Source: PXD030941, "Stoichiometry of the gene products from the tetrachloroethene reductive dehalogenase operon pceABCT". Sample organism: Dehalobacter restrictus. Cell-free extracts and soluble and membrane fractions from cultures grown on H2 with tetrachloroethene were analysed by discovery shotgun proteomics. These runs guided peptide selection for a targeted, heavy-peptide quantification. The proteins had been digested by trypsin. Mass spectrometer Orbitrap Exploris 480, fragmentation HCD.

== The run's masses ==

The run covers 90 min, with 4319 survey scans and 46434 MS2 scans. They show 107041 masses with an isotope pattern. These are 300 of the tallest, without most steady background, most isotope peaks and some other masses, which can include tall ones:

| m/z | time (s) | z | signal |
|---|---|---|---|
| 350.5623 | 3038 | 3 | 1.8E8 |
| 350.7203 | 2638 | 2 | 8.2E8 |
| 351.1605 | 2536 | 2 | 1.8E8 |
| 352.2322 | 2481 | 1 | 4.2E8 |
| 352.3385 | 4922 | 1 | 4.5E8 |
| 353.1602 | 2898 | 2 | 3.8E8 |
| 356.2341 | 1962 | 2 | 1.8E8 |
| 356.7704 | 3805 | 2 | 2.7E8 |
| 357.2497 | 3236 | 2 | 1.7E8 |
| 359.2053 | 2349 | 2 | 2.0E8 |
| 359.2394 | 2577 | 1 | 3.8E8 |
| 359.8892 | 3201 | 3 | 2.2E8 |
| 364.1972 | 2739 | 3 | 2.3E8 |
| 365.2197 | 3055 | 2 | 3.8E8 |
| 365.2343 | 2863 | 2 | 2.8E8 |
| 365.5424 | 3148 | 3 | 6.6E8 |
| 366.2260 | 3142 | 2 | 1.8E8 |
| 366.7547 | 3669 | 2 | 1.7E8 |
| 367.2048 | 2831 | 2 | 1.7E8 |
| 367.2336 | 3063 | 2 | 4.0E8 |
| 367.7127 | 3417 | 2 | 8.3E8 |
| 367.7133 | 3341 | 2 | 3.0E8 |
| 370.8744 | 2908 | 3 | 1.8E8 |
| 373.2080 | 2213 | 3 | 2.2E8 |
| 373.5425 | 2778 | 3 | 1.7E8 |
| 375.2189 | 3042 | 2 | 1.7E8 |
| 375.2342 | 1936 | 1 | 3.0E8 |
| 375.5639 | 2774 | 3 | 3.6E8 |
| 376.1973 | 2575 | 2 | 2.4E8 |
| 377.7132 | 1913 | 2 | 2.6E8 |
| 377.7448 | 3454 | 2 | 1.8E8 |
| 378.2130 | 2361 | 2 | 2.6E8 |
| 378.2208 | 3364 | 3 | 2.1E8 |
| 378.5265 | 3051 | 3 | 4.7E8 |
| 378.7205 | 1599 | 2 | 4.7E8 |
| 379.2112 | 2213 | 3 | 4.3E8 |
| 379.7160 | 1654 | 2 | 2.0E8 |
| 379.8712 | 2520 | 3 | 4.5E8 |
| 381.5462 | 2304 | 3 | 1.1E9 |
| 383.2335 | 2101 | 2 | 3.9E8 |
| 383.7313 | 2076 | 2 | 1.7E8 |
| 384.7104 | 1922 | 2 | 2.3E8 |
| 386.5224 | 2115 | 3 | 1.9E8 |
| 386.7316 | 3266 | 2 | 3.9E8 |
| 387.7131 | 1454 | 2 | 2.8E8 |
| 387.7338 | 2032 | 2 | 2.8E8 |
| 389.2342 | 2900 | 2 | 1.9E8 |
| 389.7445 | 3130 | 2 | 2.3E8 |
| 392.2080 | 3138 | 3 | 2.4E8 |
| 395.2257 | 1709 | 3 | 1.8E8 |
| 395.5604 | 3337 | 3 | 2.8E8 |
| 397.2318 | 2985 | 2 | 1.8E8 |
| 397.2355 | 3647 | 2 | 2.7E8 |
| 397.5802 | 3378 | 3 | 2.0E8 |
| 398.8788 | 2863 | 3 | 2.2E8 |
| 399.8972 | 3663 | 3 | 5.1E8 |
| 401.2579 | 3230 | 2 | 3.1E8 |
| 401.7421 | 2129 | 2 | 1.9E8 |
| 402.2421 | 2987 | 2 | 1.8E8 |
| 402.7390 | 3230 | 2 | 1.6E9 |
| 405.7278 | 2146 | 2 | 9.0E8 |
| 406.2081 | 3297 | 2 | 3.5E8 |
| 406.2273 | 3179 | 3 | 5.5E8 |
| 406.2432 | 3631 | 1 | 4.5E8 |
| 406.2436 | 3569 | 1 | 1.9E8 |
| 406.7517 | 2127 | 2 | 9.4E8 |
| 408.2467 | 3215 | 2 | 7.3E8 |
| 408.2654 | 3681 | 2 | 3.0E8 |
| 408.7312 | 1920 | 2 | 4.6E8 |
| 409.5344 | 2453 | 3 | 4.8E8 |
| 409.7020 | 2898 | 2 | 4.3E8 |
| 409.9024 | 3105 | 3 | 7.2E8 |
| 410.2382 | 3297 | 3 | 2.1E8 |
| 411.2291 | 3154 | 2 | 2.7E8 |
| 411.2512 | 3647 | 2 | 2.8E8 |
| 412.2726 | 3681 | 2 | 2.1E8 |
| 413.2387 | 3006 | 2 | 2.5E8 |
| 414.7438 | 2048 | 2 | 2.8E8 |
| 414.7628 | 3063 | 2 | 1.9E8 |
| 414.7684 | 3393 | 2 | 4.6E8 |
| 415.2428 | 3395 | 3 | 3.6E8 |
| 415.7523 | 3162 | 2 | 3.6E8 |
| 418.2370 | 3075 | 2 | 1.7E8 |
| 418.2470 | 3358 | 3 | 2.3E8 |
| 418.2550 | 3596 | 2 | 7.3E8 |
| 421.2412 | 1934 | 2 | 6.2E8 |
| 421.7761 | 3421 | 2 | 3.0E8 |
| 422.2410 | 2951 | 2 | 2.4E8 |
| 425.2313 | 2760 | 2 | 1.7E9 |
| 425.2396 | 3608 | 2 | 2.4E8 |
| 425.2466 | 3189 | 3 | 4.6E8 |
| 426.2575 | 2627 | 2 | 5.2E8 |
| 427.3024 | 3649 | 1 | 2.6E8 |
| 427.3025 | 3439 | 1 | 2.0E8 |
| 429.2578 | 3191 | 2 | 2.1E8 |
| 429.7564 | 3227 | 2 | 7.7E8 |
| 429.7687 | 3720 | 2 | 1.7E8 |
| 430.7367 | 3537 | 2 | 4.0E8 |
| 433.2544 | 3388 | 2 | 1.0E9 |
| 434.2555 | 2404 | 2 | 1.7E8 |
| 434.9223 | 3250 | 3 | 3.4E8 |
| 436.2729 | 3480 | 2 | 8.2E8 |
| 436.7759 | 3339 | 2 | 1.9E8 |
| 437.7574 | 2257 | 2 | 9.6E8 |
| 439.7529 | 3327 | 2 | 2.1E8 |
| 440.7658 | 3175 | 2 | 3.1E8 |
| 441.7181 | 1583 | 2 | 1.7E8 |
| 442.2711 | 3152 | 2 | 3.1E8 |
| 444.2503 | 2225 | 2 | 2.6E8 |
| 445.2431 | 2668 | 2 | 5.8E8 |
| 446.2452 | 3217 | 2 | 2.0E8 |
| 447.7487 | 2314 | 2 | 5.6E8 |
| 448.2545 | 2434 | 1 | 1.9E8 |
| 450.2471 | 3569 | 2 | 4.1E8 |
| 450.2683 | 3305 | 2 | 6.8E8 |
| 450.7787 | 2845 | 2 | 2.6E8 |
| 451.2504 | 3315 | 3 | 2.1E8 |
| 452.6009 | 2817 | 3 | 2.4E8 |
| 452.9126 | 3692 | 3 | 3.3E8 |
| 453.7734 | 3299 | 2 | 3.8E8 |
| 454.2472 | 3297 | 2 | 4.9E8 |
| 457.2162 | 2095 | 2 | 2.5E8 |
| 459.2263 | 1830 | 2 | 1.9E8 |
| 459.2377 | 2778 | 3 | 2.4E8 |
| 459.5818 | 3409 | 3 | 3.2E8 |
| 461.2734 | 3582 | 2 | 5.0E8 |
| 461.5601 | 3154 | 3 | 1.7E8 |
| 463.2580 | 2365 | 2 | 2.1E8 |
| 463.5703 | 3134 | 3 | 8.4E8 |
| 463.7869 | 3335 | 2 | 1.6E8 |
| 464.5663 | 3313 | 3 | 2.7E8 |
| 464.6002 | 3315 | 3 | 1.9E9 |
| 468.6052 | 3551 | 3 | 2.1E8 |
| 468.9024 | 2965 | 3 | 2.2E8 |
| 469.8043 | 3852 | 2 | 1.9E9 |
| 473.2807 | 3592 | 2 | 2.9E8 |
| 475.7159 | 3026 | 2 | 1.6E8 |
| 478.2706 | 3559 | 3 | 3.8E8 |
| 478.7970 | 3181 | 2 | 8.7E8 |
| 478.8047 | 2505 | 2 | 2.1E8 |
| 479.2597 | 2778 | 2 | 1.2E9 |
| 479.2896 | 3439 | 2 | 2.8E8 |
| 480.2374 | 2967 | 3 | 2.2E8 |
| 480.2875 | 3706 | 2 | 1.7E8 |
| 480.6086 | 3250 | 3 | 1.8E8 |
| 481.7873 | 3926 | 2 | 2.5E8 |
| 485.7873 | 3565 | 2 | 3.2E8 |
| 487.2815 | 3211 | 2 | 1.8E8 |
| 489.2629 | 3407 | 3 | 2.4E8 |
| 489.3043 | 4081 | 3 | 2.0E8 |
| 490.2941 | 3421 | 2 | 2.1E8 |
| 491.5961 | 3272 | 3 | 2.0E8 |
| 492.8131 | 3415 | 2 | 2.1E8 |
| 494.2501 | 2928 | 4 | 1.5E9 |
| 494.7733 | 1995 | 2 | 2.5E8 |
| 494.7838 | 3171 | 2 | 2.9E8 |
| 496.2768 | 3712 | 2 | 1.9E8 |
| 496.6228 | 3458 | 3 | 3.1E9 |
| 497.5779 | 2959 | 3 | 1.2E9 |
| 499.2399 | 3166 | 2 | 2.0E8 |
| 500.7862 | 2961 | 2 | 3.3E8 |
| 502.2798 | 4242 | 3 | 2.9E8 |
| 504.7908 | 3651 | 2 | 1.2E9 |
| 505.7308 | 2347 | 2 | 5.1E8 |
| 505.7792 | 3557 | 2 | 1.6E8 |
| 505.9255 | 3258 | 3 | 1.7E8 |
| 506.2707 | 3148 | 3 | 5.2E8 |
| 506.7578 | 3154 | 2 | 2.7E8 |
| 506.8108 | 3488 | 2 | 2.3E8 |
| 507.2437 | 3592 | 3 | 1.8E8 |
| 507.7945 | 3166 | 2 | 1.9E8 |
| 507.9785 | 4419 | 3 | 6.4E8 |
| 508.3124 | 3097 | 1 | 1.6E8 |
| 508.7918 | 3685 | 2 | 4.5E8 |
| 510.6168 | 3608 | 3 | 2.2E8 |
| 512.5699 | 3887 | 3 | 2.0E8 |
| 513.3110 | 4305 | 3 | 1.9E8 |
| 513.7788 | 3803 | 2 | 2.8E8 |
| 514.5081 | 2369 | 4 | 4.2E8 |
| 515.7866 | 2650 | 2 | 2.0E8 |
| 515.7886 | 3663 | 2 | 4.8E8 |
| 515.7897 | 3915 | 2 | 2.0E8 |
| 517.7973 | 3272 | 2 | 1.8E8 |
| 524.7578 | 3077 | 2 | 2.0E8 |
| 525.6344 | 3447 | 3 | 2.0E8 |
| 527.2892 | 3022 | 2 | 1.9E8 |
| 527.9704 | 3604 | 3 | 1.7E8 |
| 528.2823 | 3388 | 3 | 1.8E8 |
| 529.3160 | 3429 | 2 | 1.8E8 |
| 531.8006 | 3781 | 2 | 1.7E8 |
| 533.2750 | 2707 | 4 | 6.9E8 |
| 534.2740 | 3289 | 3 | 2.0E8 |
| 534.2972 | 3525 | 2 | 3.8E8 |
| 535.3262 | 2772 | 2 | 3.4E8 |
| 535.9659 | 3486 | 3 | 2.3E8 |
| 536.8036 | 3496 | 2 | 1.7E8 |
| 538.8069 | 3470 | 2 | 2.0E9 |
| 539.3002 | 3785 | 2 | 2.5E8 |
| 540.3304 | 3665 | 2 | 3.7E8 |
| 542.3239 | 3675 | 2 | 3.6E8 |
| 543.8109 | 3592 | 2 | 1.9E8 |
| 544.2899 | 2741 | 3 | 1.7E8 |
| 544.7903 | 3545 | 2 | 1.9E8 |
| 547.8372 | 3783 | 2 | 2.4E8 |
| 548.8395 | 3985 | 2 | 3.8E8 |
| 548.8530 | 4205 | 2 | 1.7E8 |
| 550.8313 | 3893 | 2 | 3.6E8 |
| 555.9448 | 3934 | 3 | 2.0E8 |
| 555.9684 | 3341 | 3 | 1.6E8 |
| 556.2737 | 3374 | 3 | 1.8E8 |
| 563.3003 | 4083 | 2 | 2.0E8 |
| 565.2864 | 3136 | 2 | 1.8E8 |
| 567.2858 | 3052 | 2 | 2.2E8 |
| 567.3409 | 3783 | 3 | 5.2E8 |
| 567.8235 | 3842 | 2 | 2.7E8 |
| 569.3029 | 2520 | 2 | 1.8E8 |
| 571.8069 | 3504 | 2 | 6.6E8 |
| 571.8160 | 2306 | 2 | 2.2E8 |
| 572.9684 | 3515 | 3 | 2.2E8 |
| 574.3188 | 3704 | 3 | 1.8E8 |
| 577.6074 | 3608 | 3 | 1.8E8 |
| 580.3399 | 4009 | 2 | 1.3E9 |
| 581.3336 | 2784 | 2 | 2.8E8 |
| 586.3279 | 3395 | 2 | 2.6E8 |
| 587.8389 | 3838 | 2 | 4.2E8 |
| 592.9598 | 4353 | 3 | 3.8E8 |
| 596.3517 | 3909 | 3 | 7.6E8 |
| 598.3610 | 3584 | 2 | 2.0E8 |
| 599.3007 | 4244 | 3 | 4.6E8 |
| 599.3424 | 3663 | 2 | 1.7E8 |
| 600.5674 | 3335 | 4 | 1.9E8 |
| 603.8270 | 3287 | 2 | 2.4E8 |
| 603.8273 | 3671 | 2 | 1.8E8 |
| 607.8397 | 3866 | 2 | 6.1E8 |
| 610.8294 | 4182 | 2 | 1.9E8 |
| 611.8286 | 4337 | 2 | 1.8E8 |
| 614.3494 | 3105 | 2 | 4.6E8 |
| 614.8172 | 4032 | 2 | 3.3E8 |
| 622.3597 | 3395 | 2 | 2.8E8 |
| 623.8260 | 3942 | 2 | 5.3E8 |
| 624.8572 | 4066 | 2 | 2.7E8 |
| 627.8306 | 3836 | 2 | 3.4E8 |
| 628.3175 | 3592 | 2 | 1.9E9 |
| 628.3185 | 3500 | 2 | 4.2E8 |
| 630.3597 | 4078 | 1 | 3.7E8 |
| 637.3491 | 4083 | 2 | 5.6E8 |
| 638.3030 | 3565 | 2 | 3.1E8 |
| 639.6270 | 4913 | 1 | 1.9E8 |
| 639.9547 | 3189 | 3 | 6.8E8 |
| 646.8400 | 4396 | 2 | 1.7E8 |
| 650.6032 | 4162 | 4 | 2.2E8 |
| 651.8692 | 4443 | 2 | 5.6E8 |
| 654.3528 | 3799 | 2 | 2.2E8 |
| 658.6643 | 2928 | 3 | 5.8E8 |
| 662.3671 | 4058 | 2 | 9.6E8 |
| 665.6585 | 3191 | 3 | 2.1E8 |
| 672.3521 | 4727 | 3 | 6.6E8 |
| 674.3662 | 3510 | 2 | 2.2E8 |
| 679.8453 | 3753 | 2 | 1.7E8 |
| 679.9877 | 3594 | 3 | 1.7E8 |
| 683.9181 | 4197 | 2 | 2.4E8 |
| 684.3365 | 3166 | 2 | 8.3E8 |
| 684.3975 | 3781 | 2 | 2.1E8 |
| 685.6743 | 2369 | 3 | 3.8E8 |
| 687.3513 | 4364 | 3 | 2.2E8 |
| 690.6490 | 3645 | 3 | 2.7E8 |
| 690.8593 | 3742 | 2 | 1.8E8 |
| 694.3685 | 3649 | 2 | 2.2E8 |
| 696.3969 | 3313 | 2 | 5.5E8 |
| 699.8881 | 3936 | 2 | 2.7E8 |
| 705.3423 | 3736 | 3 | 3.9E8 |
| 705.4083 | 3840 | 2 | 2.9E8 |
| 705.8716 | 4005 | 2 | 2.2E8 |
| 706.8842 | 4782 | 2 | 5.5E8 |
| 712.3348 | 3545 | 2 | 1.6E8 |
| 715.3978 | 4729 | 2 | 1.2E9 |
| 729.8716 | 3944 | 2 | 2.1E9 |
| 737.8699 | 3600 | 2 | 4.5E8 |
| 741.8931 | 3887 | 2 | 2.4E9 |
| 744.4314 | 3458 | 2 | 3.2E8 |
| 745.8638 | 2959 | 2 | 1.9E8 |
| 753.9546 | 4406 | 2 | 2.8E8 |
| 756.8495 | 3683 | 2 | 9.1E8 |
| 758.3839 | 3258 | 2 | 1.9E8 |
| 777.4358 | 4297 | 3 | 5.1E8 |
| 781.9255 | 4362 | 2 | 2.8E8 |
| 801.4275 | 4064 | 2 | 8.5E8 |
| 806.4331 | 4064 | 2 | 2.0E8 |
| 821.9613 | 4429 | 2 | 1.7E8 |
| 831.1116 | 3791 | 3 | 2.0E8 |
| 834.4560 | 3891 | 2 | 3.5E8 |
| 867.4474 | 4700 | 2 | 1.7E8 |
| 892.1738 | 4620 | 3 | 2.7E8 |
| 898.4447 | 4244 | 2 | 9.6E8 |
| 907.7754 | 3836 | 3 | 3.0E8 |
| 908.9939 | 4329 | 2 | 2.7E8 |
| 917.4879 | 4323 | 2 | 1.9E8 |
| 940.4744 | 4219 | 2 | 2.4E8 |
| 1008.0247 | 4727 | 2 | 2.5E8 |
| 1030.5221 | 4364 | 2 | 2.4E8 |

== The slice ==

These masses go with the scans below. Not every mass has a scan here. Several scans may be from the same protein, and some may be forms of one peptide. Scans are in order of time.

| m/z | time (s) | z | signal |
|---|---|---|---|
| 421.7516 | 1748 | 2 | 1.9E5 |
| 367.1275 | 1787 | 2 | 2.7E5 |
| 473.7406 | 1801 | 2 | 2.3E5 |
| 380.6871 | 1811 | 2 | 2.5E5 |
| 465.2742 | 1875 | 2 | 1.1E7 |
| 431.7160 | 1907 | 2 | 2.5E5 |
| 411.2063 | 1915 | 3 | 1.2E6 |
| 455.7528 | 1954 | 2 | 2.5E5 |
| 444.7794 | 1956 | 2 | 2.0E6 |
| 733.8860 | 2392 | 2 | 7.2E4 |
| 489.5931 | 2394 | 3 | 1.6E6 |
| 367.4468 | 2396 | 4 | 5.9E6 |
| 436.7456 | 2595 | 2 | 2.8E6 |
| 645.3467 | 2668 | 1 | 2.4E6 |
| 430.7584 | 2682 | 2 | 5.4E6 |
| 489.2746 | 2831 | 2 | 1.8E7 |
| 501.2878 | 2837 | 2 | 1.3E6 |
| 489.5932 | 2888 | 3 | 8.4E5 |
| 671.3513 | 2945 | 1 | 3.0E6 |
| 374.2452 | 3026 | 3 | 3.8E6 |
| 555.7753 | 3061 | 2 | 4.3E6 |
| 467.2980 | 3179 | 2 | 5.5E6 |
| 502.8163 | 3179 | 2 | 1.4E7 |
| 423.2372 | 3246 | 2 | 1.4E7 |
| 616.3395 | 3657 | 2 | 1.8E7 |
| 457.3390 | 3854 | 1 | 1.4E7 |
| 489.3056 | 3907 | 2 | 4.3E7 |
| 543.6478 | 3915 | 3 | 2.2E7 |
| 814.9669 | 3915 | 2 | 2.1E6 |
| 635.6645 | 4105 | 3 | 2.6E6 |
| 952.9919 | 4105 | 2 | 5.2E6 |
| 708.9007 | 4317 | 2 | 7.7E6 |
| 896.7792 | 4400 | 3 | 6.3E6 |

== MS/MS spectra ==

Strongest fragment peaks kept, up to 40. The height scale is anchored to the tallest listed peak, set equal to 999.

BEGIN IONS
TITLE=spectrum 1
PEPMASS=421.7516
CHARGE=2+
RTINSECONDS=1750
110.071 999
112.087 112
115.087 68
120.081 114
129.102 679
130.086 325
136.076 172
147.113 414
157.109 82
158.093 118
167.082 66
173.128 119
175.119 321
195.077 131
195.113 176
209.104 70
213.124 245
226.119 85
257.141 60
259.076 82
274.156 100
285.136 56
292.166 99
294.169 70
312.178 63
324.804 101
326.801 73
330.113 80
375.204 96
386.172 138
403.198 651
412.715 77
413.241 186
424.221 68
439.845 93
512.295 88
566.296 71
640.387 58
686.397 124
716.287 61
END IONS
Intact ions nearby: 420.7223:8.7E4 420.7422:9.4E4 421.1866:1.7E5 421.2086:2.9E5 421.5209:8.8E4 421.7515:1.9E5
Plausible peptides:
  RGVQAVGR [fair]
Source protein: AAA family ATPase (GQ588_00930, A0A857DGH0), if the peptide is right
Interpreted peaks: immonium R-NH3 at 112.09; y(1)-H2O at 157.11; y(1)-NH3 at 158.09; y(1) at 175.12; y(5)-NH3²⁺ at 257.14; parent-NH3²⁺ at 413.24; b(5) at 512.30; y(7) at 686.40

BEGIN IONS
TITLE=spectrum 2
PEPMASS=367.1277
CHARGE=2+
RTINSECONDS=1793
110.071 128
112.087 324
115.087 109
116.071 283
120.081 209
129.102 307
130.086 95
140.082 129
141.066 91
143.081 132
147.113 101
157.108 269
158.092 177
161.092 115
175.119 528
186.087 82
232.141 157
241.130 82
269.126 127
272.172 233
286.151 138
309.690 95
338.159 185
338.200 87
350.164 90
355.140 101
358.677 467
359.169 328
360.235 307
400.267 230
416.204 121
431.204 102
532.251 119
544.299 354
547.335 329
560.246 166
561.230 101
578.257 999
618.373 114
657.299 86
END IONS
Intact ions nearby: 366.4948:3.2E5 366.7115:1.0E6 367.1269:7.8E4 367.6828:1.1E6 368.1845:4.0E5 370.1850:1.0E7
Plausible peptides: unassigned

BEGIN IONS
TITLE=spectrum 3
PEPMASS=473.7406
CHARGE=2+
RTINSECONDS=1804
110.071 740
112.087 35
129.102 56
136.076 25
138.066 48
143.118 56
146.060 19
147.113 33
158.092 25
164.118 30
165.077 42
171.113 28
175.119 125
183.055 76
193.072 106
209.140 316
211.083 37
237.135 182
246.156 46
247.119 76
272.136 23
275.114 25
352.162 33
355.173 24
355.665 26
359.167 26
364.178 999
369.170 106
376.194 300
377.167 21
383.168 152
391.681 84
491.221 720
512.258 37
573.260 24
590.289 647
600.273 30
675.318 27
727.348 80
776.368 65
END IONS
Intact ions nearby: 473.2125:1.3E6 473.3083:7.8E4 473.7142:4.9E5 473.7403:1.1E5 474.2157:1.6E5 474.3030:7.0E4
Plausible peptides:
  AVTYAHER [fair]
Source protein: U32 family peptidase (GQ588_02000, A0A857DNC2), if the peptide is right
Interpreted peaks: immonium H at 110.07; immonium R-NH3 at 112.09; immonium Y at 136.08; a(2) at 143.12; y(1)-NH3 at 158.09; b(2) at 171.11; y(1) at 175.12; y(4) at 512.26; y(5) at 675.32; y(6) at 776.37

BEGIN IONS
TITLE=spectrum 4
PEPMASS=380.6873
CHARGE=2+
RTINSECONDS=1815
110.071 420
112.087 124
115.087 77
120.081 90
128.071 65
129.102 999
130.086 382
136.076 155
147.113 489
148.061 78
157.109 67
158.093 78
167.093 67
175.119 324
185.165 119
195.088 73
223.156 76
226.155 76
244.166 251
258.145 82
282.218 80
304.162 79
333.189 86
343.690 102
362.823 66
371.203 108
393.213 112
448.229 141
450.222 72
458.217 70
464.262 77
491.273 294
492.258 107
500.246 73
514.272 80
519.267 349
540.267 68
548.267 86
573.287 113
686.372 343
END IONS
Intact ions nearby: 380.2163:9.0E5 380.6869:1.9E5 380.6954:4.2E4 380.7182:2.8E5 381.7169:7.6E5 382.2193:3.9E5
Plausible peptides: no reliable match

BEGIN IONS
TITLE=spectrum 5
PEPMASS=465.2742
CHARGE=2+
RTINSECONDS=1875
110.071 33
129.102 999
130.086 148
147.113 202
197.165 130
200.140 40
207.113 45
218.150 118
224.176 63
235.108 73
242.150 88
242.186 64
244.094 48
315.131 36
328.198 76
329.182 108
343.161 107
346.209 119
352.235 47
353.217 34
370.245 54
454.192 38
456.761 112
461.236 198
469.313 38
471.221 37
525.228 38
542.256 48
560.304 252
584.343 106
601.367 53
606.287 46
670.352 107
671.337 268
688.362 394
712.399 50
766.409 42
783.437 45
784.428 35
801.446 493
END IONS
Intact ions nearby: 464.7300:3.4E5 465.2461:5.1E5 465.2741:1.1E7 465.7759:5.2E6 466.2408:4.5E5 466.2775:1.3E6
Plausible peptides:
  KLQVDQAK [firm]
Source protein: Beta-ketoacyl-[acyl-carrier-protein] synthase III (fabH, A0A857DMB1)
Interpreted peaks: y(1)-H2O at 129.10; y(1)-NH3 at 130.09; y(1) at 147.11; y(2)-H2O at 200.14; y(2) at 218.15; b(2)-H2O at 224.18; internal LQ at 242.15; b(2) at 242.19; internal DQ at 244.09; internal DQA at 315.13; y(3)-H2O at 328.20; y(3)-NH3 at 329.18; internal QVD at 343.16; y(3) at 346.21; b(3)-H2O at 352.24; b(3)-NH3 at 353.22; b(3) at 370.25; parent-NH3²⁺ at 456.76; y(4) at 461.24; b(4) at 469.31; internal QVDQ at 471.22; y(5) at 560.30; b(5) at 584.34; y(6)-H2O at 670.35; y(6)-NH3 at 671.34; y(6) at 688.36; b(6) at 712.40; b(7)-NH3 at 766.41; b(7) at 783.44; y(7)-NH3 at 784.43; y(7) at 801.45

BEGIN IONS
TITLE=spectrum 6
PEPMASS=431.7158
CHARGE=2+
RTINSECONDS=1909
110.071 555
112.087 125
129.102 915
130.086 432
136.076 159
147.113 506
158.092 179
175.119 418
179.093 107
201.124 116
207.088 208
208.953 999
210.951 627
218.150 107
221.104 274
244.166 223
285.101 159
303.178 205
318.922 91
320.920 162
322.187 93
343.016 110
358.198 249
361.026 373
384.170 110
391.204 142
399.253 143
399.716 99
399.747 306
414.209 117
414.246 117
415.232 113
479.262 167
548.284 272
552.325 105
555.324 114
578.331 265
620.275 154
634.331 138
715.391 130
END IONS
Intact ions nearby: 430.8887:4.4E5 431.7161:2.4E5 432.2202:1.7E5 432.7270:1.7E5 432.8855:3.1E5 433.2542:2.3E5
Plausible peptides:
  M[Oxidation]HVFNAK [firm]
Source protein: U32 family peptidase (GQ588_02000, A0A857DNC2)
Interpreted peaks: immonium H at 110.07; y(1)-H2O at 129.10; y(1)-NH3 at 130.09; y(1) at 147.11; y(2)-NH3 at 201.12; y(2) at 218.15; b(2)-CH4SO at 221.10; b(2) at 285.10; y(6)²⁺ at 358.20; b(3) at 384.17; parent-CH4SO²⁺ at 399.72; y(4) at 479.26; y(5) at 578.33; y(6) at 715.39

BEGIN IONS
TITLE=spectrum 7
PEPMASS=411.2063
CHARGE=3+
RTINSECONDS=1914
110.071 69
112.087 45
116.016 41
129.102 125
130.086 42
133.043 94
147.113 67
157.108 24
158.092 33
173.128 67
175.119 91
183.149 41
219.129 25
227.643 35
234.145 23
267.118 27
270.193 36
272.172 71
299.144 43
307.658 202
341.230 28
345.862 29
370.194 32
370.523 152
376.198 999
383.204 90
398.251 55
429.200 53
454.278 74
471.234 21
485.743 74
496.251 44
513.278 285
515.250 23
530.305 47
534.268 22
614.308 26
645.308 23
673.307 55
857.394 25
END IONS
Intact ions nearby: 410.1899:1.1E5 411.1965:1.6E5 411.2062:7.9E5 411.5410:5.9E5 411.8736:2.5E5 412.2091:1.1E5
Plausible peptides: no confident match

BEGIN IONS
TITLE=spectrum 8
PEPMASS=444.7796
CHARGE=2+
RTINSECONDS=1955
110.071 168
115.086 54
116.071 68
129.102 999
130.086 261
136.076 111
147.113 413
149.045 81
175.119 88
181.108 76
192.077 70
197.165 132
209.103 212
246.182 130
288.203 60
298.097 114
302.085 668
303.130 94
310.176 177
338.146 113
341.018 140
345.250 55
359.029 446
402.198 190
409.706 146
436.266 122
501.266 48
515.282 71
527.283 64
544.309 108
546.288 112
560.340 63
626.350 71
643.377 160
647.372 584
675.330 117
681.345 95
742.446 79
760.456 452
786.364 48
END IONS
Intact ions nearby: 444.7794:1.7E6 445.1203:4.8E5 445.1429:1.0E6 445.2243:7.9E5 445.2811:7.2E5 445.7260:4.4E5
Plausible peptides:
  KLSSQVVK [firm]
Source protein: Redox-sensing transcriptional repressor Rex (rex, A0A857DK62)
Interpreted peaks: y(1)-H2O at 129.10; y(1)-NH3 at 130.09; y(1) at 147.11; y(2) at 246.18; internal SSQ at 303.13; y(3) at 345.25; internal SSQV at 402.20; parent-NH3²⁺ at 436.27; b(5)-NH3 at 527.28; b(5) at 544.31; y(5) at 560.34; b(6)-NH3 at 626.35; b(6) at 643.38; y(6) at 647.37; b(7) at 742.45; y(7) at 760.46

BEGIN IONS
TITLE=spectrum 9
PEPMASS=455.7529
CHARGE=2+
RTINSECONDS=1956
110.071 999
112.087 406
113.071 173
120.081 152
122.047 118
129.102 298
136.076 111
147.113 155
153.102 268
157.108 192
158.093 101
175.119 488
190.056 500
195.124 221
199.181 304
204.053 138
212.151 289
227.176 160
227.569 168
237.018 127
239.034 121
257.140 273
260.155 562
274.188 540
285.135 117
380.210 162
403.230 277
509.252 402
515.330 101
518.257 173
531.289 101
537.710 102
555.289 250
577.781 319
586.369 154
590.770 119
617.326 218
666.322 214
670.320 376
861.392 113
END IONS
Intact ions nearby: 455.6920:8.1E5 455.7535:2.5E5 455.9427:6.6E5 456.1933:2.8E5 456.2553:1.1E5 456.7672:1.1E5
Plausible peptides:
  LLEPSHSK [tentative]
Source protein: U32 family peptidase (GQ588_02000, A0A857DNC2), if the peptide is right
Interpreted peaks: immonium H at 110.07; y(1)-H2O at 129.10; y(1) at 147.11; a(2) at 199.18; b(2) at 227.18; y(5) at 555.29; y(6)-H2O at 666.32

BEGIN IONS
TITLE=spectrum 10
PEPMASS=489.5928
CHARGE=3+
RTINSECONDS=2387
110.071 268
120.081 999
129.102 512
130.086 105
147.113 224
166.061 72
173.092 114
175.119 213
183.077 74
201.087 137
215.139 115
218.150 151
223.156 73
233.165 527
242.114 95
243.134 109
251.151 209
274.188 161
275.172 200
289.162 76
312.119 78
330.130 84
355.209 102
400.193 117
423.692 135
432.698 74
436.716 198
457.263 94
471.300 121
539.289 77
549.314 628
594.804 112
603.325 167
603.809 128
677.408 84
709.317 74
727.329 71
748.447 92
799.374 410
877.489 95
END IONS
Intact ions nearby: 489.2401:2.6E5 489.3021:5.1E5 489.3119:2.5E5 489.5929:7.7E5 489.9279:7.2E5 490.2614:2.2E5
Plausible peptides:
  FIEAEEAKPPHAK [firm]
Source protein: Beta-ketoacyl-[acyl-carrier-protein] synthase III (fabH, A0A857DMB1)
Interpreted peaks: immonium H at 110.07; immonium F at 120.08; y(1)-H2O at 129.10; y(1)-NH3 at 130.09; y(1) at 147.11; internal EA-CO at 173.09; internal EA-H2O at 183.08; internal EA at 201.09; internal IE-CO at 215.14; y(2) at 218.15; a(2) at 233.17; internal IE at 243.13; internal EAE-H2O at 312.12; internal EAE at 330.13; y(3) at 355.21; y(10)²⁺ at 539.29; y(5) at 549.31; y(11)-H2O²⁺ at 594.80; y(11)²⁺ at 603.81; y(6) at 677.41; y(7) at 748.45; y(8) at 877.49

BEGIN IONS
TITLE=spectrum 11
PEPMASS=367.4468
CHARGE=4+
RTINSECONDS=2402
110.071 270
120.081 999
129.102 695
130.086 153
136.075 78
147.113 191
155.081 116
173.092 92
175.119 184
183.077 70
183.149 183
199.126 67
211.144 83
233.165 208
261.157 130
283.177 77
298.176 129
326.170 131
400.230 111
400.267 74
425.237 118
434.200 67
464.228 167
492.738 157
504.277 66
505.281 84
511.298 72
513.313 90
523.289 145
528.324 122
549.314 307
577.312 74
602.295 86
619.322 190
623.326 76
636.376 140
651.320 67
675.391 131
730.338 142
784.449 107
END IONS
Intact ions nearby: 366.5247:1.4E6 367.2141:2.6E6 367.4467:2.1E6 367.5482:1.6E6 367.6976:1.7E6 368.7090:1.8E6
Plausible peptides:
  FIEAEEAKPPHAK [tentative]
Source protein: Beta-ketoacyl-[acyl-carrier-protein] synthase III (fabH, A0A857DMB1), if the peptide is right
Interpreted peaks: immonium H at 110.07; immonium F at 120.08; y(1)-H2O at 129.10; y(1)-NH3 at 130.09; y(1) at 147.11; a(2) at 233.17; b(2) at 261.16; y(5) at 549.31

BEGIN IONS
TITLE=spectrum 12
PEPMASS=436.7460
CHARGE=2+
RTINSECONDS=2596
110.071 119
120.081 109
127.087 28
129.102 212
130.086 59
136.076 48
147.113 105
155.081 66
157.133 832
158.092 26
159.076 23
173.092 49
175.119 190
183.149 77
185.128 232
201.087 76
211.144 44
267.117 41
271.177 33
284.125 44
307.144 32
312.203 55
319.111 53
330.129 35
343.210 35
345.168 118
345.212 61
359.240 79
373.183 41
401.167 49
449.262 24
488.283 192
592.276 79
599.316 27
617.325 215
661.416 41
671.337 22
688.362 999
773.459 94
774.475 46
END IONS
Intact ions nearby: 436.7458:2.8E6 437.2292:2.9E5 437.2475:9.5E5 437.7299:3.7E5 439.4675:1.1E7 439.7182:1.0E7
Plausible peptides:
  AIAEEAIR [firm]
Interpreted peaks: a(2) at 157.13; y(1)-NH3 at 158.09; internal AE-CO at 173.09; y(1) at 175.12; b(2) at 185.13; internal AE at 201.09; y(2)-NH3 at 271.18; internal AEE at 330.13; y(3) at 359.24; internal AEEA at 401.17; y(4) at 488.28; y(5)-H2O at 599.32; y(5) at 617.33; y(6)-NH3 at 671.34; y(6) at 688.36

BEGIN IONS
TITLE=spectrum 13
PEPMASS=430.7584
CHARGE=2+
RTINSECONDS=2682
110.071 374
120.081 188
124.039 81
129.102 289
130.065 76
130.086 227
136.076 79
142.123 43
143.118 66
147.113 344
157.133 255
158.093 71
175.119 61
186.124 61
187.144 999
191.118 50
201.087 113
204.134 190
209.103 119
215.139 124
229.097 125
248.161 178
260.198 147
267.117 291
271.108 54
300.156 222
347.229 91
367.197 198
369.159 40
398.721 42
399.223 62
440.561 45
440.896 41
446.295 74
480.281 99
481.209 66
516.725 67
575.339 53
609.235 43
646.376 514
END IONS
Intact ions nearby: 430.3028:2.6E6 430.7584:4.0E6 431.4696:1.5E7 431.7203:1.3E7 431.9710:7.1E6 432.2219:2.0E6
Plausible peptides:
  TIAEVVTK [firm]
Source protein: Large ribosomal subunit protein uL1 (rplA, A0A857DFP6)
Interpreted peaks: y(1)-H2O at 129.10; y(1)-NH3 at 130.09; y(1) at 147.11; a(2) at 187.14; internal AE at 201.09; b(2) at 215.14; y(2) at 248.16; internal AEV at 300.16; y(3) at 347.23; internal AEVV at 399.22; y(4) at 446.30; y(5) at 575.34; y(6) at 646.38

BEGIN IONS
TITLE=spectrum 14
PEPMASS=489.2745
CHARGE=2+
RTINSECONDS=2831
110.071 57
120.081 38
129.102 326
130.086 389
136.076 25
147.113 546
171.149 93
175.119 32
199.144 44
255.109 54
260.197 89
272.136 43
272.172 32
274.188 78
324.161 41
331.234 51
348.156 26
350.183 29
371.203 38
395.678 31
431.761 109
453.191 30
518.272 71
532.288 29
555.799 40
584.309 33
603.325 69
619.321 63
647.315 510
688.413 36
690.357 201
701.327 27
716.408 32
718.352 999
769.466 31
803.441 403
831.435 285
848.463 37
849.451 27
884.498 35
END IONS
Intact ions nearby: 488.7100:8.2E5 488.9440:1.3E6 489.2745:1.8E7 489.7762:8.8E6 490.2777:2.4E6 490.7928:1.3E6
Plausible peptides:
  DRVFEAIK [firm]
Source protein: Stage 0 sporulation protein A homolog (GQ588_13905, A0A857DL23)
Interpreted peaks: immonium F at 120.08; y(1)-H2O at 129.10; y(1)-NH3 at 130.09; y(1) at 147.11; b(2)-NH3 at 255.11; y(2) at 260.20; b(2) at 272.14; b(5)²⁺ at 324.16; y(3) at 331.23; internal FEA at 348.16; b(3) at 371.20; y(7)²⁺ at 431.76; b(4) at 518.27; internal RVFE at 532.29; a(5) at 619.32; b(5) at 647.32; a(6) at 690.36; b(6)-NH3 at 701.33; b(6) at 718.35; a(7) at 803.44; b(7) at 831.44

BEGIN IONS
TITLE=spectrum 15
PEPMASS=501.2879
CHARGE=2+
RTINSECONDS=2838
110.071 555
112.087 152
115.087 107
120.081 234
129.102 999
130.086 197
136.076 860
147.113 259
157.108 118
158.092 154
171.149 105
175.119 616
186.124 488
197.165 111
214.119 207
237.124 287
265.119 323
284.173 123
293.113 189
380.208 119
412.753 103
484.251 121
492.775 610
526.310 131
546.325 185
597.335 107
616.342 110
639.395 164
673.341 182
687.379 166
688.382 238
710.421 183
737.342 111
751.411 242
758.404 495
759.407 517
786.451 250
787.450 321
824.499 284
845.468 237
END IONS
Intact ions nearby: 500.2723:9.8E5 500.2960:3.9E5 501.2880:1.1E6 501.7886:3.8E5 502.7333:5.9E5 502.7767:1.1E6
Plausible peptides:
  RNLAAIMGR [firm]
Source protein: Stage 0 sporulation protein A homolog (GQ588_13905, A0A857DL23)
Interpreted peaks: immonium R-NH3 at 112.09; y(1)-H2O at 157.11; y(1)-NH3 at 158.09; y(1) at 175.12; parent-NH3²⁺ at 492.78; b(5) at 526.31; b(6) at 639.40; y(8) at 845.47

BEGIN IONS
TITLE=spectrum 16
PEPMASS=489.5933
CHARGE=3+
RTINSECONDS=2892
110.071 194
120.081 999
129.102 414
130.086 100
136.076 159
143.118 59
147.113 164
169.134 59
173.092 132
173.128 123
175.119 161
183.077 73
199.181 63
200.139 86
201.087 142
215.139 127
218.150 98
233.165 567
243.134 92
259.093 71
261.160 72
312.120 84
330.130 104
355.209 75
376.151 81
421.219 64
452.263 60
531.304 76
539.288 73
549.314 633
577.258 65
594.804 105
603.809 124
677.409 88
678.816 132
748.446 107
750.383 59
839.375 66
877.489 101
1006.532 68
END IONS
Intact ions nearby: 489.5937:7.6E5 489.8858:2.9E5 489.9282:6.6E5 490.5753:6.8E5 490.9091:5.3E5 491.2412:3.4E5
The same precursor as scan 10, but 8 min later. The peaks in common include that scan's y(2), y(3), y(5), y(6), y(7), y(8), y(10)²⁺ and y(11)²⁺.
Plausible peptides:
  FIEAEEAKPPHAK [firm]
Source protein: Beta-ketoacyl-[acyl-carrier-protein] synthase III (fabH, A0A857DMB1)
Interpreted peaks: immonium H at 110.07; immonium F at 120.08; y(1)-H2O at 129.10; y(1)-NH3 at 130.09; y(1) at 147.11; internal EA-CO at 173.09; internal EA-H2O at 183.08; y(2)-H2O at 200.14; internal EA at 201.09; internal IE-CO at 215.14; y(2) at 218.15; a(2) at 233.17; internal IE at 243.13; internal EE at 259.09; b(2) at 261.16; internal EAE-H2O at 312.12; internal EAE at 330.13; y(3) at 355.21; y(4) at 452.26; y(10)²⁺ at 539.29; y(5) at 549.31; y(11)-H2O²⁺ at 594.80; y(11)²⁺ at 603.81; y(6) at 677.41; y(7) at 748.45; y(8) at 877.49; y(9) at 1006.53

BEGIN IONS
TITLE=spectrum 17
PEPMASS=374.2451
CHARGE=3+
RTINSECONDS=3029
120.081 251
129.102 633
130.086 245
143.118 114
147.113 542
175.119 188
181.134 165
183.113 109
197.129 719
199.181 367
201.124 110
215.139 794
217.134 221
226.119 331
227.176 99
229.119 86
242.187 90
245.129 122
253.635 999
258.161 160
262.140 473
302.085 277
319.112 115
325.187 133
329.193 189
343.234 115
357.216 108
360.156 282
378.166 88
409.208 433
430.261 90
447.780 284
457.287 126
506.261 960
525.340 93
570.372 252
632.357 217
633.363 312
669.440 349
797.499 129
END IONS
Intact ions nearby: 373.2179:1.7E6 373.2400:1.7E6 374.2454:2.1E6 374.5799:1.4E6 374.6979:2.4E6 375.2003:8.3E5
Plausible peptides:
  ILPQVIKPGR [firm]
Source protein: TIGR03960 family B12-binding radical SAM protein (GQ588_12875, A0A857DM38)
Interpreted peaks: y(1) at 175.12; a(2) at 199.18; b(2) at 227.18; y(3) at 329.19; y(8)²⁺ at 447.78; y(4) at 457.29; y(5) at 570.37; y(6) at 669.44; y(7) at 797.50

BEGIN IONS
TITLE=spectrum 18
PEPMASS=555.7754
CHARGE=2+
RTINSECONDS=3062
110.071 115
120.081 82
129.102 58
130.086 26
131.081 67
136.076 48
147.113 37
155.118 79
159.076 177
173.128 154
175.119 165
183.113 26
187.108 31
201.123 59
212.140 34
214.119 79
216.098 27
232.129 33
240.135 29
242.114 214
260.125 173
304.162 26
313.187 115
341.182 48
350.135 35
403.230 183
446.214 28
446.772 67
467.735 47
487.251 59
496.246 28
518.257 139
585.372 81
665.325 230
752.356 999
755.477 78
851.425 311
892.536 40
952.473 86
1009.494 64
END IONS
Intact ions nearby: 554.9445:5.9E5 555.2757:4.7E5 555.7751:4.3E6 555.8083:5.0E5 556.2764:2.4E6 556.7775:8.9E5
Plausible peptides:
  TGTVSFDVER [firm]
Source protein: Large ribosomal subunit protein uL1 (rplA, A0A857DFP6)
Interpreted peaks: immonium F at 120.08; a(2) at 131.08; b(2) at 159.08; internal TV-CO at 173.13; y(1) at 175.12; internal TV-H2O at 183.11; internal VS at 187.11; internal TV at 201.12; a(3) at 232.13; b(3)-H2O at 242.11; b(3) at 260.13; y(2) at 304.16; b(4)-H2O at 341.18; internal SFD at 350.14; y(3) at 403.23; y(8)-H2O²⁺ at 467.74; y(9)-H2O²⁺ at 496.25; y(4) at 518.26; y(5) at 665.33; y(6) at 752.36; y(7) at 851.43; y(8) at 952.47; y(9) at 1009.49

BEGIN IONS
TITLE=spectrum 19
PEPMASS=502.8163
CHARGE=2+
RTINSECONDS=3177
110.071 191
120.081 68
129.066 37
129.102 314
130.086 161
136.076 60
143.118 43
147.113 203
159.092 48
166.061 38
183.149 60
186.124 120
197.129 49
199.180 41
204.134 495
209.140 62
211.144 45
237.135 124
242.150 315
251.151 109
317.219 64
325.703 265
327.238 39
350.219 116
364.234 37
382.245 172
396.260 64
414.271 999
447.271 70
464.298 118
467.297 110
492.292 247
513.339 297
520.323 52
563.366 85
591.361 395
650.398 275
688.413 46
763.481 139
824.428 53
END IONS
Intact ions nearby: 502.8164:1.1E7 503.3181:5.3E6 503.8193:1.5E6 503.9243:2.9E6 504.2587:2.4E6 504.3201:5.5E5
Plausible peptides:
  AGIIHVPIGK [firm]
Source protein: Large ribosomal subunit protein uL1 (rplA, A0A857DFP6)
Interpreted peaks: immonium H at 110.07; b(2) at 129.07; y(1)-H2O at 129.10; y(1)-NH3 at 130.09; y(1) at 147.11; internal PI-CO at 183.15; y(2)-H2O at 186.12; internal VP at 197.13; y(2) at 204.13; internal HV-CO at 209.14; internal PI at 211.14; internal HV at 237.14; b(3) at 242.15; internal IH at 251.15; y(3) at 317.22; y(6)²⁺ at 325.70; internal IHV at 350.22; internal IIH at 364.23; y(7)²⁺ at 382.25; y(4)-H2O at 396.26; y(4) at 414.27; internal IHVP at 447.27; a(5) at 464.30; y(9)²⁺ at 467.30; b(5) at 492.29; y(5) at 513.34; a(6) at 563.37; b(6) at 591.36; y(6) at 650.40; b(7) at 688.41; y(7) at 763.48

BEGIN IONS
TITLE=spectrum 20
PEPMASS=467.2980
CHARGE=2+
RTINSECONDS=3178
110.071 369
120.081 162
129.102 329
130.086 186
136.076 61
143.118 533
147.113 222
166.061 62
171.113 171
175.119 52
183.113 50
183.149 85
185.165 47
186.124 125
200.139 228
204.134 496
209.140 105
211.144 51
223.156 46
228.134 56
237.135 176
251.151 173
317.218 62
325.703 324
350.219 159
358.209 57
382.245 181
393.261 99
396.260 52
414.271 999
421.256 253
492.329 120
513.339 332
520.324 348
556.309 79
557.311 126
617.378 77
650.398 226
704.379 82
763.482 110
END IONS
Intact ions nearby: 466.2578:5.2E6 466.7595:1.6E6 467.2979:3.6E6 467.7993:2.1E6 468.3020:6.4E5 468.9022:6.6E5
Compared with scan 19, this peptide measures about 71.04 Da lighter. The two peak together, so the shorter may have broken off the longer in the ion source. Recurring here: that scan's y(2), y(3), y(4), y(5), y(6), y(6)²⁺, y(7) and y(7)²⁺. Moved by the same mass: that scan's b(3) to 171.11 (b(2) here), b(5) to 421.26 (b(4) here), b(6) to 520.32 (b(5) here), b(7) to 617.38 (b(6) here).
Plausible peptides:
  GIIHVPIGK [firm]
Source protein: Large ribosomal subunit protein uL1 (rplA, A0A857DFP6)
Interpreted peaks: immonium H at 110.07; y(1)-H2O at 129.10; y(1)-NH3 at 130.09; a(2) at 143.12; y(1) at 147.11; b(2) at 171.11; internal PI-CO at 183.15; y(2)-H2O at 186.12; y(2) at 204.13; internal HV-CO at 209.14; internal PI at 211.14; internal IH-CO at 223.16; internal HV at 237.14; internal IH at 251.15; y(3) at 317.22; y(6)²⁺ at 325.70; internal IHV at 350.22; y(7)²⁺ at 382.25; a(4) at 393.26; y(4)-H2O at 396.26; y(4) at 414.27; b(4) at 421.26; a(5) at 492.33; y(5) at 513.34; b(5) at 520.32; b(6) at 617.38; y(6) at 650.40; y(7) at 763.48

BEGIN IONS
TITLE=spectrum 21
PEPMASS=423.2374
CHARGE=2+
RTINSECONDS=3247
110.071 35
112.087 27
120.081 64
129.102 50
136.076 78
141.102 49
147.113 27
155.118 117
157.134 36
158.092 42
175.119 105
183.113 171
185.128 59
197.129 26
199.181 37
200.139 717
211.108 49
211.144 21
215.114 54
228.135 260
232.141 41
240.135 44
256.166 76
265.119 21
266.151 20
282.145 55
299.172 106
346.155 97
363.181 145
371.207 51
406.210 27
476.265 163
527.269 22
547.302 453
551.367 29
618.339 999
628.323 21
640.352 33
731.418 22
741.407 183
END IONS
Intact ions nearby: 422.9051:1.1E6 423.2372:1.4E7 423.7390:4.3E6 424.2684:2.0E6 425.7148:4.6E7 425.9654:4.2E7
Plausible peptides:
  NLAAIMGR [firm]
Source protein: Stage 0 sporulation protein A homolog (GQ588_13905, A0A857DL23)
Interpreted peaks: immonium R-NH3 at 112.09; internal LA-CO at 157.13; y(1)-NH3 at 158.09; y(1) at 175.12; internal LA at 185.13; a(2) at 200.14; b(2)-NH3 at 211.11; y(2)-NH3 at 215.11; b(2) at 228.14; y(2) at 232.14; internal LAA at 256.17; b(3)-NH3 at 282.15; b(3) at 299.17; y(3)-NH3 at 346.16; y(3) at 363.18; y(4) at 476.27; y(5) at 547.30; y(6) at 618.34; y(7) at 731.42

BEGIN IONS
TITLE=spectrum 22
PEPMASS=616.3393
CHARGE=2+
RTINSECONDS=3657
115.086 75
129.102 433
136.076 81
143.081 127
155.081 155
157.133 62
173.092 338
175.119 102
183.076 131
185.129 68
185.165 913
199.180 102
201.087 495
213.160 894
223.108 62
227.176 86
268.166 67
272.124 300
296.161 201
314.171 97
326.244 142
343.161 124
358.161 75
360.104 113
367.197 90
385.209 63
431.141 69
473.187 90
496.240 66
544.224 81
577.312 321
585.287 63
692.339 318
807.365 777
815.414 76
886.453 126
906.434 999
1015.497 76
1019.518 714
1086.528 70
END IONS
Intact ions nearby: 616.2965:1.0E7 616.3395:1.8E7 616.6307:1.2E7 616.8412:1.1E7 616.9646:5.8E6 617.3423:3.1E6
Plausible peptides:
  VLIVDDSAIMR [firm]
Source protein: Stage 0 sporulation protein A homolog (GQ588_13905, A0A857DL23)
Interpreted peaks: internal AI-CO at 157.13; y(1) at 175.12; internal AI at 185.13; a(2) at 185.17; internal LI-CO at 199.18; b(2) at 213.16; internal LI at 227.18; b(3) at 326.24; y(5) at 577.31; y(6) at 692.34; y(7) at 807.37; y(8) at 906.43; y(9) at 1019.52

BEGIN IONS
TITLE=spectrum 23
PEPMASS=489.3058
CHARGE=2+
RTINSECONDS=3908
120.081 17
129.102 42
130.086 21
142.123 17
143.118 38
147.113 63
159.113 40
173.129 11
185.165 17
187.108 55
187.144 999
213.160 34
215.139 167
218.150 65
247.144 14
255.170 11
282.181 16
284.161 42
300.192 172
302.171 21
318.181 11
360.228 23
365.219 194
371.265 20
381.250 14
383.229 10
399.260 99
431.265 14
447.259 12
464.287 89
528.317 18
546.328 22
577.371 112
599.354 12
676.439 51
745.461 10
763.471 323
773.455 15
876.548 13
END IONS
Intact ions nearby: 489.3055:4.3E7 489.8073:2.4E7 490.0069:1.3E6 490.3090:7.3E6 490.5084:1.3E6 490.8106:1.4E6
Plausible peptides:
  TLSVLVFAK [firm]
Source protein: Large ribosomal subunit protein uL1 (rplA, A0A857DFP6)
Interpreted peaks: immonium F at 120.08; y(1)-H2O at 129.10; y(1)-NH3 at 130.09; y(1) at 147.11; internal SV-CO at 159.11; internal VL-CO at 185.17; internal SV at 187.11; a(2) at 187.14; internal VL at 213.16; b(2) at 215.14; y(2) at 218.15; internal VF at 247.14; internal LSV-H2O at 282.18; b(3)-H2O at 284.16; internal LSV at 300.19; b(3) at 302.17; internal VFA at 318.18; internal LVF at 360.23; y(3) at 365.22; b(4)-H2O at 383.23; internal SVLV at 399.26; internal LVFA at 431.27; y(4)-NH3 at 447.26; y(4) at 464.29; y(5) at 577.37; y(6) at 676.44; y(7)-H2O at 745.46; y(7) at 763.47; y(8) at 876.55

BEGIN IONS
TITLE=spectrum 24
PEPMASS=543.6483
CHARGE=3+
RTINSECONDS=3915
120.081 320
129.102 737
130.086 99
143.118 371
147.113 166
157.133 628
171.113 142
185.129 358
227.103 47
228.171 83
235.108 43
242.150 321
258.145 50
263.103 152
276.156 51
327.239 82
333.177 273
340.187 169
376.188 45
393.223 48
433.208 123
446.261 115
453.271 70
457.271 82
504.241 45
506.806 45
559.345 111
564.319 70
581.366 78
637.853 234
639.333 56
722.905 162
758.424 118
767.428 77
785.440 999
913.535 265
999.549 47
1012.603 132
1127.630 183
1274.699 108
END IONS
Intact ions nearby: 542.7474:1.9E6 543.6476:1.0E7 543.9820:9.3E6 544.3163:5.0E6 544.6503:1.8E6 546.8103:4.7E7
Plausible peptides:
  LAGIFDVKPELIGEK [firm]
Source protein: Redox-sensing transcriptional repressor Rex (rex, A0A857DK62)
Interpreted peaks: immonium F at 120.08; y(1)-H2O at 129.10; y(1)-NH3 at 130.09; internal GI-CO at 143.12; y(1) at 147.11; a(2) at 157.13; internal GI at 171.11; b(2) at 185.13; internal PE at 227.10; internal VK at 228.17; internal FD-CO at 235.11; b(3) at 242.15; y(2)-H2O at 258.15; internal FD at 263.10; y(2) at 276.16; y(3) at 333.18; internal PEL at 340.19; internal IFD at 376.19; y(7)²⁺ at 393.22; internal GIFD at 433.21; y(4) at 446.26; internal PELI at 453.27; y(8)²⁺ at 457.27; y(9)²⁺ at 506.81; y(5) at 559.35; y(10)²⁺ at 564.32; y(11)²⁺ at 637.85; internal PELIGE at 639.33; y(13)²⁺ at 722.91; y(14)²⁺ at 758.42; y(7)-H2O at 767.43; y(7) at 785.44; y(8) at 913.54; y(9) at 1012.60; y(10) at 1127.63; y(11) at 1274.70

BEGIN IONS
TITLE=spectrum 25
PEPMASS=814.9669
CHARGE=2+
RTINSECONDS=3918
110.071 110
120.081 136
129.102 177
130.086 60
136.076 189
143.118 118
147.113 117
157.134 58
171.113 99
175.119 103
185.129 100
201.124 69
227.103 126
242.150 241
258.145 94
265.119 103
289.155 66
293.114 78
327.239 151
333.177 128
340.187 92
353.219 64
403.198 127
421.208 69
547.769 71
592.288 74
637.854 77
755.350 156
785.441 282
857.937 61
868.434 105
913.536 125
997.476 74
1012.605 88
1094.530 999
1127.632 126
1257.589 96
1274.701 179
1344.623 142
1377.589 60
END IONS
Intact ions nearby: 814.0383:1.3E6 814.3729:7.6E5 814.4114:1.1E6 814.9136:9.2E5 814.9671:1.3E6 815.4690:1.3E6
Same neutral mass as scan 24, at another charge and at about the same time. The peaks in common include that scan's y(1), y(3), y(7), y(8), y(9), y(10), y(11) and y(11)²⁺.
Plausible peptides:
  LAGIFDVKPELIGEK [firm]
Source protein: Redox-sensing transcriptional repressor Rex (rex, A0A857DK62)
Interpreted peaks: immonium F at 120.08; y(1)-H2O at 129.10; y(1)-NH3 at 130.09; y(1) at 147.11; a(2) at 157.13; b(2) at 185.13; b(3) at 242.15; y(2)-H2O at 258.15; y(3) at 333.18; internal PEL at 340.19; y(11)²⁺ at 637.85; y(7) at 785.44; y(8) at 913.54; y(9) at 1012.61; y(10) at 1127.63; y(11) at 1274.70
Likely also present: LGISYPEIYAMQSR, 2+, precursor 814.41. Ions: b(2) at 171.11; y(1) at 175.12; y(5) at 592.29; y(6) at 755.35; y(7) at 868.43; y(8) at 997.48; y(9) at 1094.53; y(10) at 1257.59; y(11) at 1344.62

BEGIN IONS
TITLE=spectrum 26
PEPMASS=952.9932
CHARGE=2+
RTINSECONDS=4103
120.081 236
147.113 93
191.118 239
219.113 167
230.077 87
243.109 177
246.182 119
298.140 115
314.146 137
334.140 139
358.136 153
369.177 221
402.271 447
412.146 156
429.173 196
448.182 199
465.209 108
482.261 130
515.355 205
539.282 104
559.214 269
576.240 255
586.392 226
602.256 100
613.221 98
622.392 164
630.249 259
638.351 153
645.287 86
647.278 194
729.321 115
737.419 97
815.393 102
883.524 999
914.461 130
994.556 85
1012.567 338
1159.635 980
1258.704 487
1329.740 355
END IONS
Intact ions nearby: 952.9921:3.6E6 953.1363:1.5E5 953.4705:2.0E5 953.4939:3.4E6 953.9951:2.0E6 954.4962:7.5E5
Plausible peptides:
  AFDNQAVFEPAEAIGVVK [firm]
Source protein: Large ribosomal subunit protein uL1 (rplA, A0A857DFP6)
Interpreted peaks: immonium F at 120.08; y(1) at 147.11; a(2) at 191.12; b(2) at 219.11; internal DN at 230.08; internal NQ at 243.11; y(2) at 246.18; internal EPA at 298.14; internal NQA at 314.15; b(3) at 334.14; internal DNQ at 358.14; internal PAEA at 369.18; y(4) at 402.27; internal DNQA at 429.17; b(4) at 448.18; internal PAEAI at 482.26; y(5) at 515.36; internal PAEAIG at 539.28; b(5)-NH3 at 559.21; b(5) at 576.24; y(6) at 586.39; b(6)-NH3 at 630.25; b(6) at 647.28; b(7)-NH3 at 729.32; y(9) at 883.52; y(10)-H2O at 994.56; y(10) at 1012.57; y(11) at 1159.64; y(12) at 1258.70; y(13) at 1329.74

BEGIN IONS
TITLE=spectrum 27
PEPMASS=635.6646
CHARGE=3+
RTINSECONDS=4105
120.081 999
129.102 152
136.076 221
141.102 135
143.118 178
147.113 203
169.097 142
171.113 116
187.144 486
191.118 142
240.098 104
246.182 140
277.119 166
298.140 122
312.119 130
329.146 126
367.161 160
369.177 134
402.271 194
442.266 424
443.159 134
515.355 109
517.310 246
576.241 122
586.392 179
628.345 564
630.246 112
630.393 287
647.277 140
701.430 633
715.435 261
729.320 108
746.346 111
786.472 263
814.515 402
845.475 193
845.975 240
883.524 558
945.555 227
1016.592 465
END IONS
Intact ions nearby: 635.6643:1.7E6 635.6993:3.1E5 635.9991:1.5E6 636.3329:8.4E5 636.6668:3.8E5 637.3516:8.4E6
Same neutral mass as scan 26, in a different charge state and at about the same time. The peaks in common include that scan's b(5), b(6), y(1), y(2), y(4), y(5), y(6) and y(9).
Plausible peptides:
  AFDNQAVFEPAEAIGVVK [firm]
Source protein: Large ribosomal subunit protein uL1 (rplA, A0A857DFP6)
Interpreted peaks: immonium F at 120.08; y(1)-H2O at 129.10; internal PA-CO at 141.10; internal AV-CO at 143.12; y(1) at 147.11; internal PA at 169.10; internal AV at 171.11; a(2) at 191.12; y(2) at 246.18; internal FE at 277.12; internal EPA at 298.14; internal PAEA at 369.18; y(4) at 402.27; y(9)²⁺ at 442.27; y(5) at 515.36; b(5) at 576.24; y(6) at 586.39; b(6)-NH3 at 630.25; b(6) at 647.28; y(7) at 715.44; b(7)-NH3 at 729.32; b(7) at 746.35; y(8) at 786.47; y(9) at 883.52

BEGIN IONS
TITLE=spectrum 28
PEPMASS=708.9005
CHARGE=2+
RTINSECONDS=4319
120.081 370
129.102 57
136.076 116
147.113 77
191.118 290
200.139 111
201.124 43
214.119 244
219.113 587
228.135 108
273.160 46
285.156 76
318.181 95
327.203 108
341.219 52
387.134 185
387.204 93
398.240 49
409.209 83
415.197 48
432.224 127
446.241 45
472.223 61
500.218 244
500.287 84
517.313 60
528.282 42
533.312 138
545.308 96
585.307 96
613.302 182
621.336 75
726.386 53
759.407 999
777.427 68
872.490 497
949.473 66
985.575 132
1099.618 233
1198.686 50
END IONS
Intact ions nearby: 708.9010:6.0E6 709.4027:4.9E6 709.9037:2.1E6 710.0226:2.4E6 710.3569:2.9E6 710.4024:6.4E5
Plausible peptides:
  FAVNILPEC[Carbamidomethyl]ILK [firm]
Source protein: Beta-ketoacyl-[acyl-carrier-protein] synthase III (fabH, A0A857DMB1)
Interpreted peaks: immonium F at 120.08; y(1)-H2O at 129.10; y(1) at 147.11; a(2) at 191.12; internal NI-CO at 200.14; internal VN at 214.12; b(2) at 219.11; internal NI at 228.14; internal AVN at 285.16; b(3) at 318.18; internal VNI at 327.20; internal NIL at 341.22; internal PEC[Carbamidomethyl] at 387.13; internal C[Carbamidomethyl]IL at 387.20; internal AVNI at 398.24; b(4)-NH3 at 415.20; b(4) at 432.22; internal LPEC[Carbamidomethyl] at 500.22; a(5) at 517.31; b(5)-NH3 at 528.28; y(4) at 533.31; b(5) at 545.31; internal PEC[Carbamidomethyl]IL at 613.30; y(6) at 759.41; y(7) at 872.49; y(8) at 985.58; y(9) at 1099.62; y(10) at 1198.69

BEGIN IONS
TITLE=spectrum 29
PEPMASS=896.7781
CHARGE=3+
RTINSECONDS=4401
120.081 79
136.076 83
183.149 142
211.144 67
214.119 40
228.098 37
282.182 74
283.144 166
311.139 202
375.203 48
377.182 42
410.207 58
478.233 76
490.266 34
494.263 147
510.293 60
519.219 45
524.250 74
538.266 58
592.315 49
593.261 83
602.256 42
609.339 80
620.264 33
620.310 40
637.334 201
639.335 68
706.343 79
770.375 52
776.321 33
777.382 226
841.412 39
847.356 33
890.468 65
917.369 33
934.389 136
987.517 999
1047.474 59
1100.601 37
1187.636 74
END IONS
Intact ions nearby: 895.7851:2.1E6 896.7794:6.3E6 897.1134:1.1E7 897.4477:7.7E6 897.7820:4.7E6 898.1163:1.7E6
Plausible peptides:
  FYVNLPSYGNTSSASIPIALDEMAK [firm]
Source protein: Beta-ketoacyl-[acyl-carrier-protein] synthase III (fabH, A0A857DMB1)
Interpreted peaks: immonium F at 120.08; immonium Y at 136.08; internal LP-CO at 183.15; internal LP at 211.14; internal VN at 214.12; internal PIA at 282.18; a(2) at 283.14; b(2) at 311.14; internal YVN at 377.18; b(3) at 410.21; y(4) at 478.23; internal YVNL at 490.27; y(9)²⁺ at 494.26; internal PIALD at 510.29; internal PSYGN at 519.22; b(4) at 524.25; y(5) at 593.26; a(5) at 609.34; internal PSYGNT at 620.26; b(5)-NH3 at 620.31; b(5) at 637.33; internal PIALDE at 639.34; y(6) at 706.34; y(7) at 777.38; y(8) at 890.47; y(9) at 987.52; y(10) at 1100.60; y(11) at 1187.64

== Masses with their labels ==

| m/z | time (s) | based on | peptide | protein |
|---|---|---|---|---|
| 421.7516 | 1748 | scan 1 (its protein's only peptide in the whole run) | RGVQAVGR (uncertain) | AAA family ATPase (A0A857DGH0), if the peptide is right (rests on one peptide) |
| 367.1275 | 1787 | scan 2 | unlabelled | - |
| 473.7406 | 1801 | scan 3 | AVTYAHER (uncertain) | U32 family peptidase (A0A857DNC2), if the peptide is right |
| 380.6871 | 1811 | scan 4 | unlabelled | - |
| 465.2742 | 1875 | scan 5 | KLQVDQAK | fabH |
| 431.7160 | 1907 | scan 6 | M[Oxidation]HVFNAK | U32 family peptidase (A0A857DNC2) |
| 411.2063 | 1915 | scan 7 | unlabelled | - |
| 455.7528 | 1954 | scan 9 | LLEPSHSK (only a guess) | U32 family peptidase (A0A857DNC2), if the peptide is right |
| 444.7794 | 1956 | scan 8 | KLSSQVVK | rex |
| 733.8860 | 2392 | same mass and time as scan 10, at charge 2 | FIEAEEAKPPHAK | fabH |
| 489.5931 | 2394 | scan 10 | FIEAEEAKPPHAK | fabH |
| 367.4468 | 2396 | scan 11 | FIEAEEAKPPHAK (only a guess) | fabH, if the peptide is right |
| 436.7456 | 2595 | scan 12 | AIAEEAIR | - |
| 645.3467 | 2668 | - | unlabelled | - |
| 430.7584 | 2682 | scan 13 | TIAEVVTK | rplA |
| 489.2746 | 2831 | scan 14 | DRVFEAIK | Stage 0 sporulation protein A homolog (A0A857DL23) |
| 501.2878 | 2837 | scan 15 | RNLAAIMGR | Stage 0 sporulation protein A homolog (A0A857DL23) |
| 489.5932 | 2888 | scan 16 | FIEAEEAKPPHAK | fabH |
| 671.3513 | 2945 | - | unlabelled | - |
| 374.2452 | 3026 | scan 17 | ILPQVIKPGR | TIGR03960 family B12-binding radical SAM protein (A0A857DM38) |
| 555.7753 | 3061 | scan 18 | TGTVSFDVER | rplA |
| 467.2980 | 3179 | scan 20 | GIIHVPIGK | rplA |
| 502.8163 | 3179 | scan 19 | AGIIHVPIGK | rplA |
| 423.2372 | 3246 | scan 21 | NLAAIMGR | Stage 0 sporulation protein A homolog (A0A857DL23) |
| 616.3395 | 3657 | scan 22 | VLIVDDSAIMR | Stage 0 sporulation protein A homolog (A0A857DL23) |
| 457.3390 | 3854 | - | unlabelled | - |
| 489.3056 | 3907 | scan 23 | TLSVLVFAK | rplA |
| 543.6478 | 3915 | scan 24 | LAGIFDVKPELIGEK | rex |
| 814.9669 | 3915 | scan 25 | LAGIFDVKPELIGEK | rex |
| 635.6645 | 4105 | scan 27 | AFDNQAVFEPAEAIGVVK | rplA |
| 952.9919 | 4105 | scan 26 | AFDNQAVFEPAEAIGVVK | rplA |
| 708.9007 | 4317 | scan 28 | FAVNILPEC[Carbamidomethyl]ILK | fabH |
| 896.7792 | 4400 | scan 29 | FYVNLPSYGNTSSASIPIALDEMAK | fabH |

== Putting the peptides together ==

- Scans 5, 10, 16, 28 and 29: 4 peptides of Beta-ketoacyl-[acyl-carrier-protein] synthase III (fabH, A0A857DMB1). These scans cover residues 199-211, 220-231 and 262-294 of its 327 residues. Scan 11 may belong here too.
- Scans 8, 24 and 25: 2 peptides of Redox-sensing transcriptional repressor Rex (rex, A0A857DK62). These scans cover residues 5-12 and 111-125 of its 219 residues.
- Scans 13, 18, 19, 20, 23, 26 and 27: 6 peptides of Large ribosomal subunit protein uL1 (rplA, A0A857DFP6). These scans cover residues 14-31, 72-80, 142-151, 168-177 and 191-198 of its 230 residues.
- Scans 14, 15, 21 and 22: 4 peptides of Stage 0 sporulation protein A homolog (GQ588_13905, A0A857DL23). These scans cover residues 4-23 and 87-94 of its 121 residues.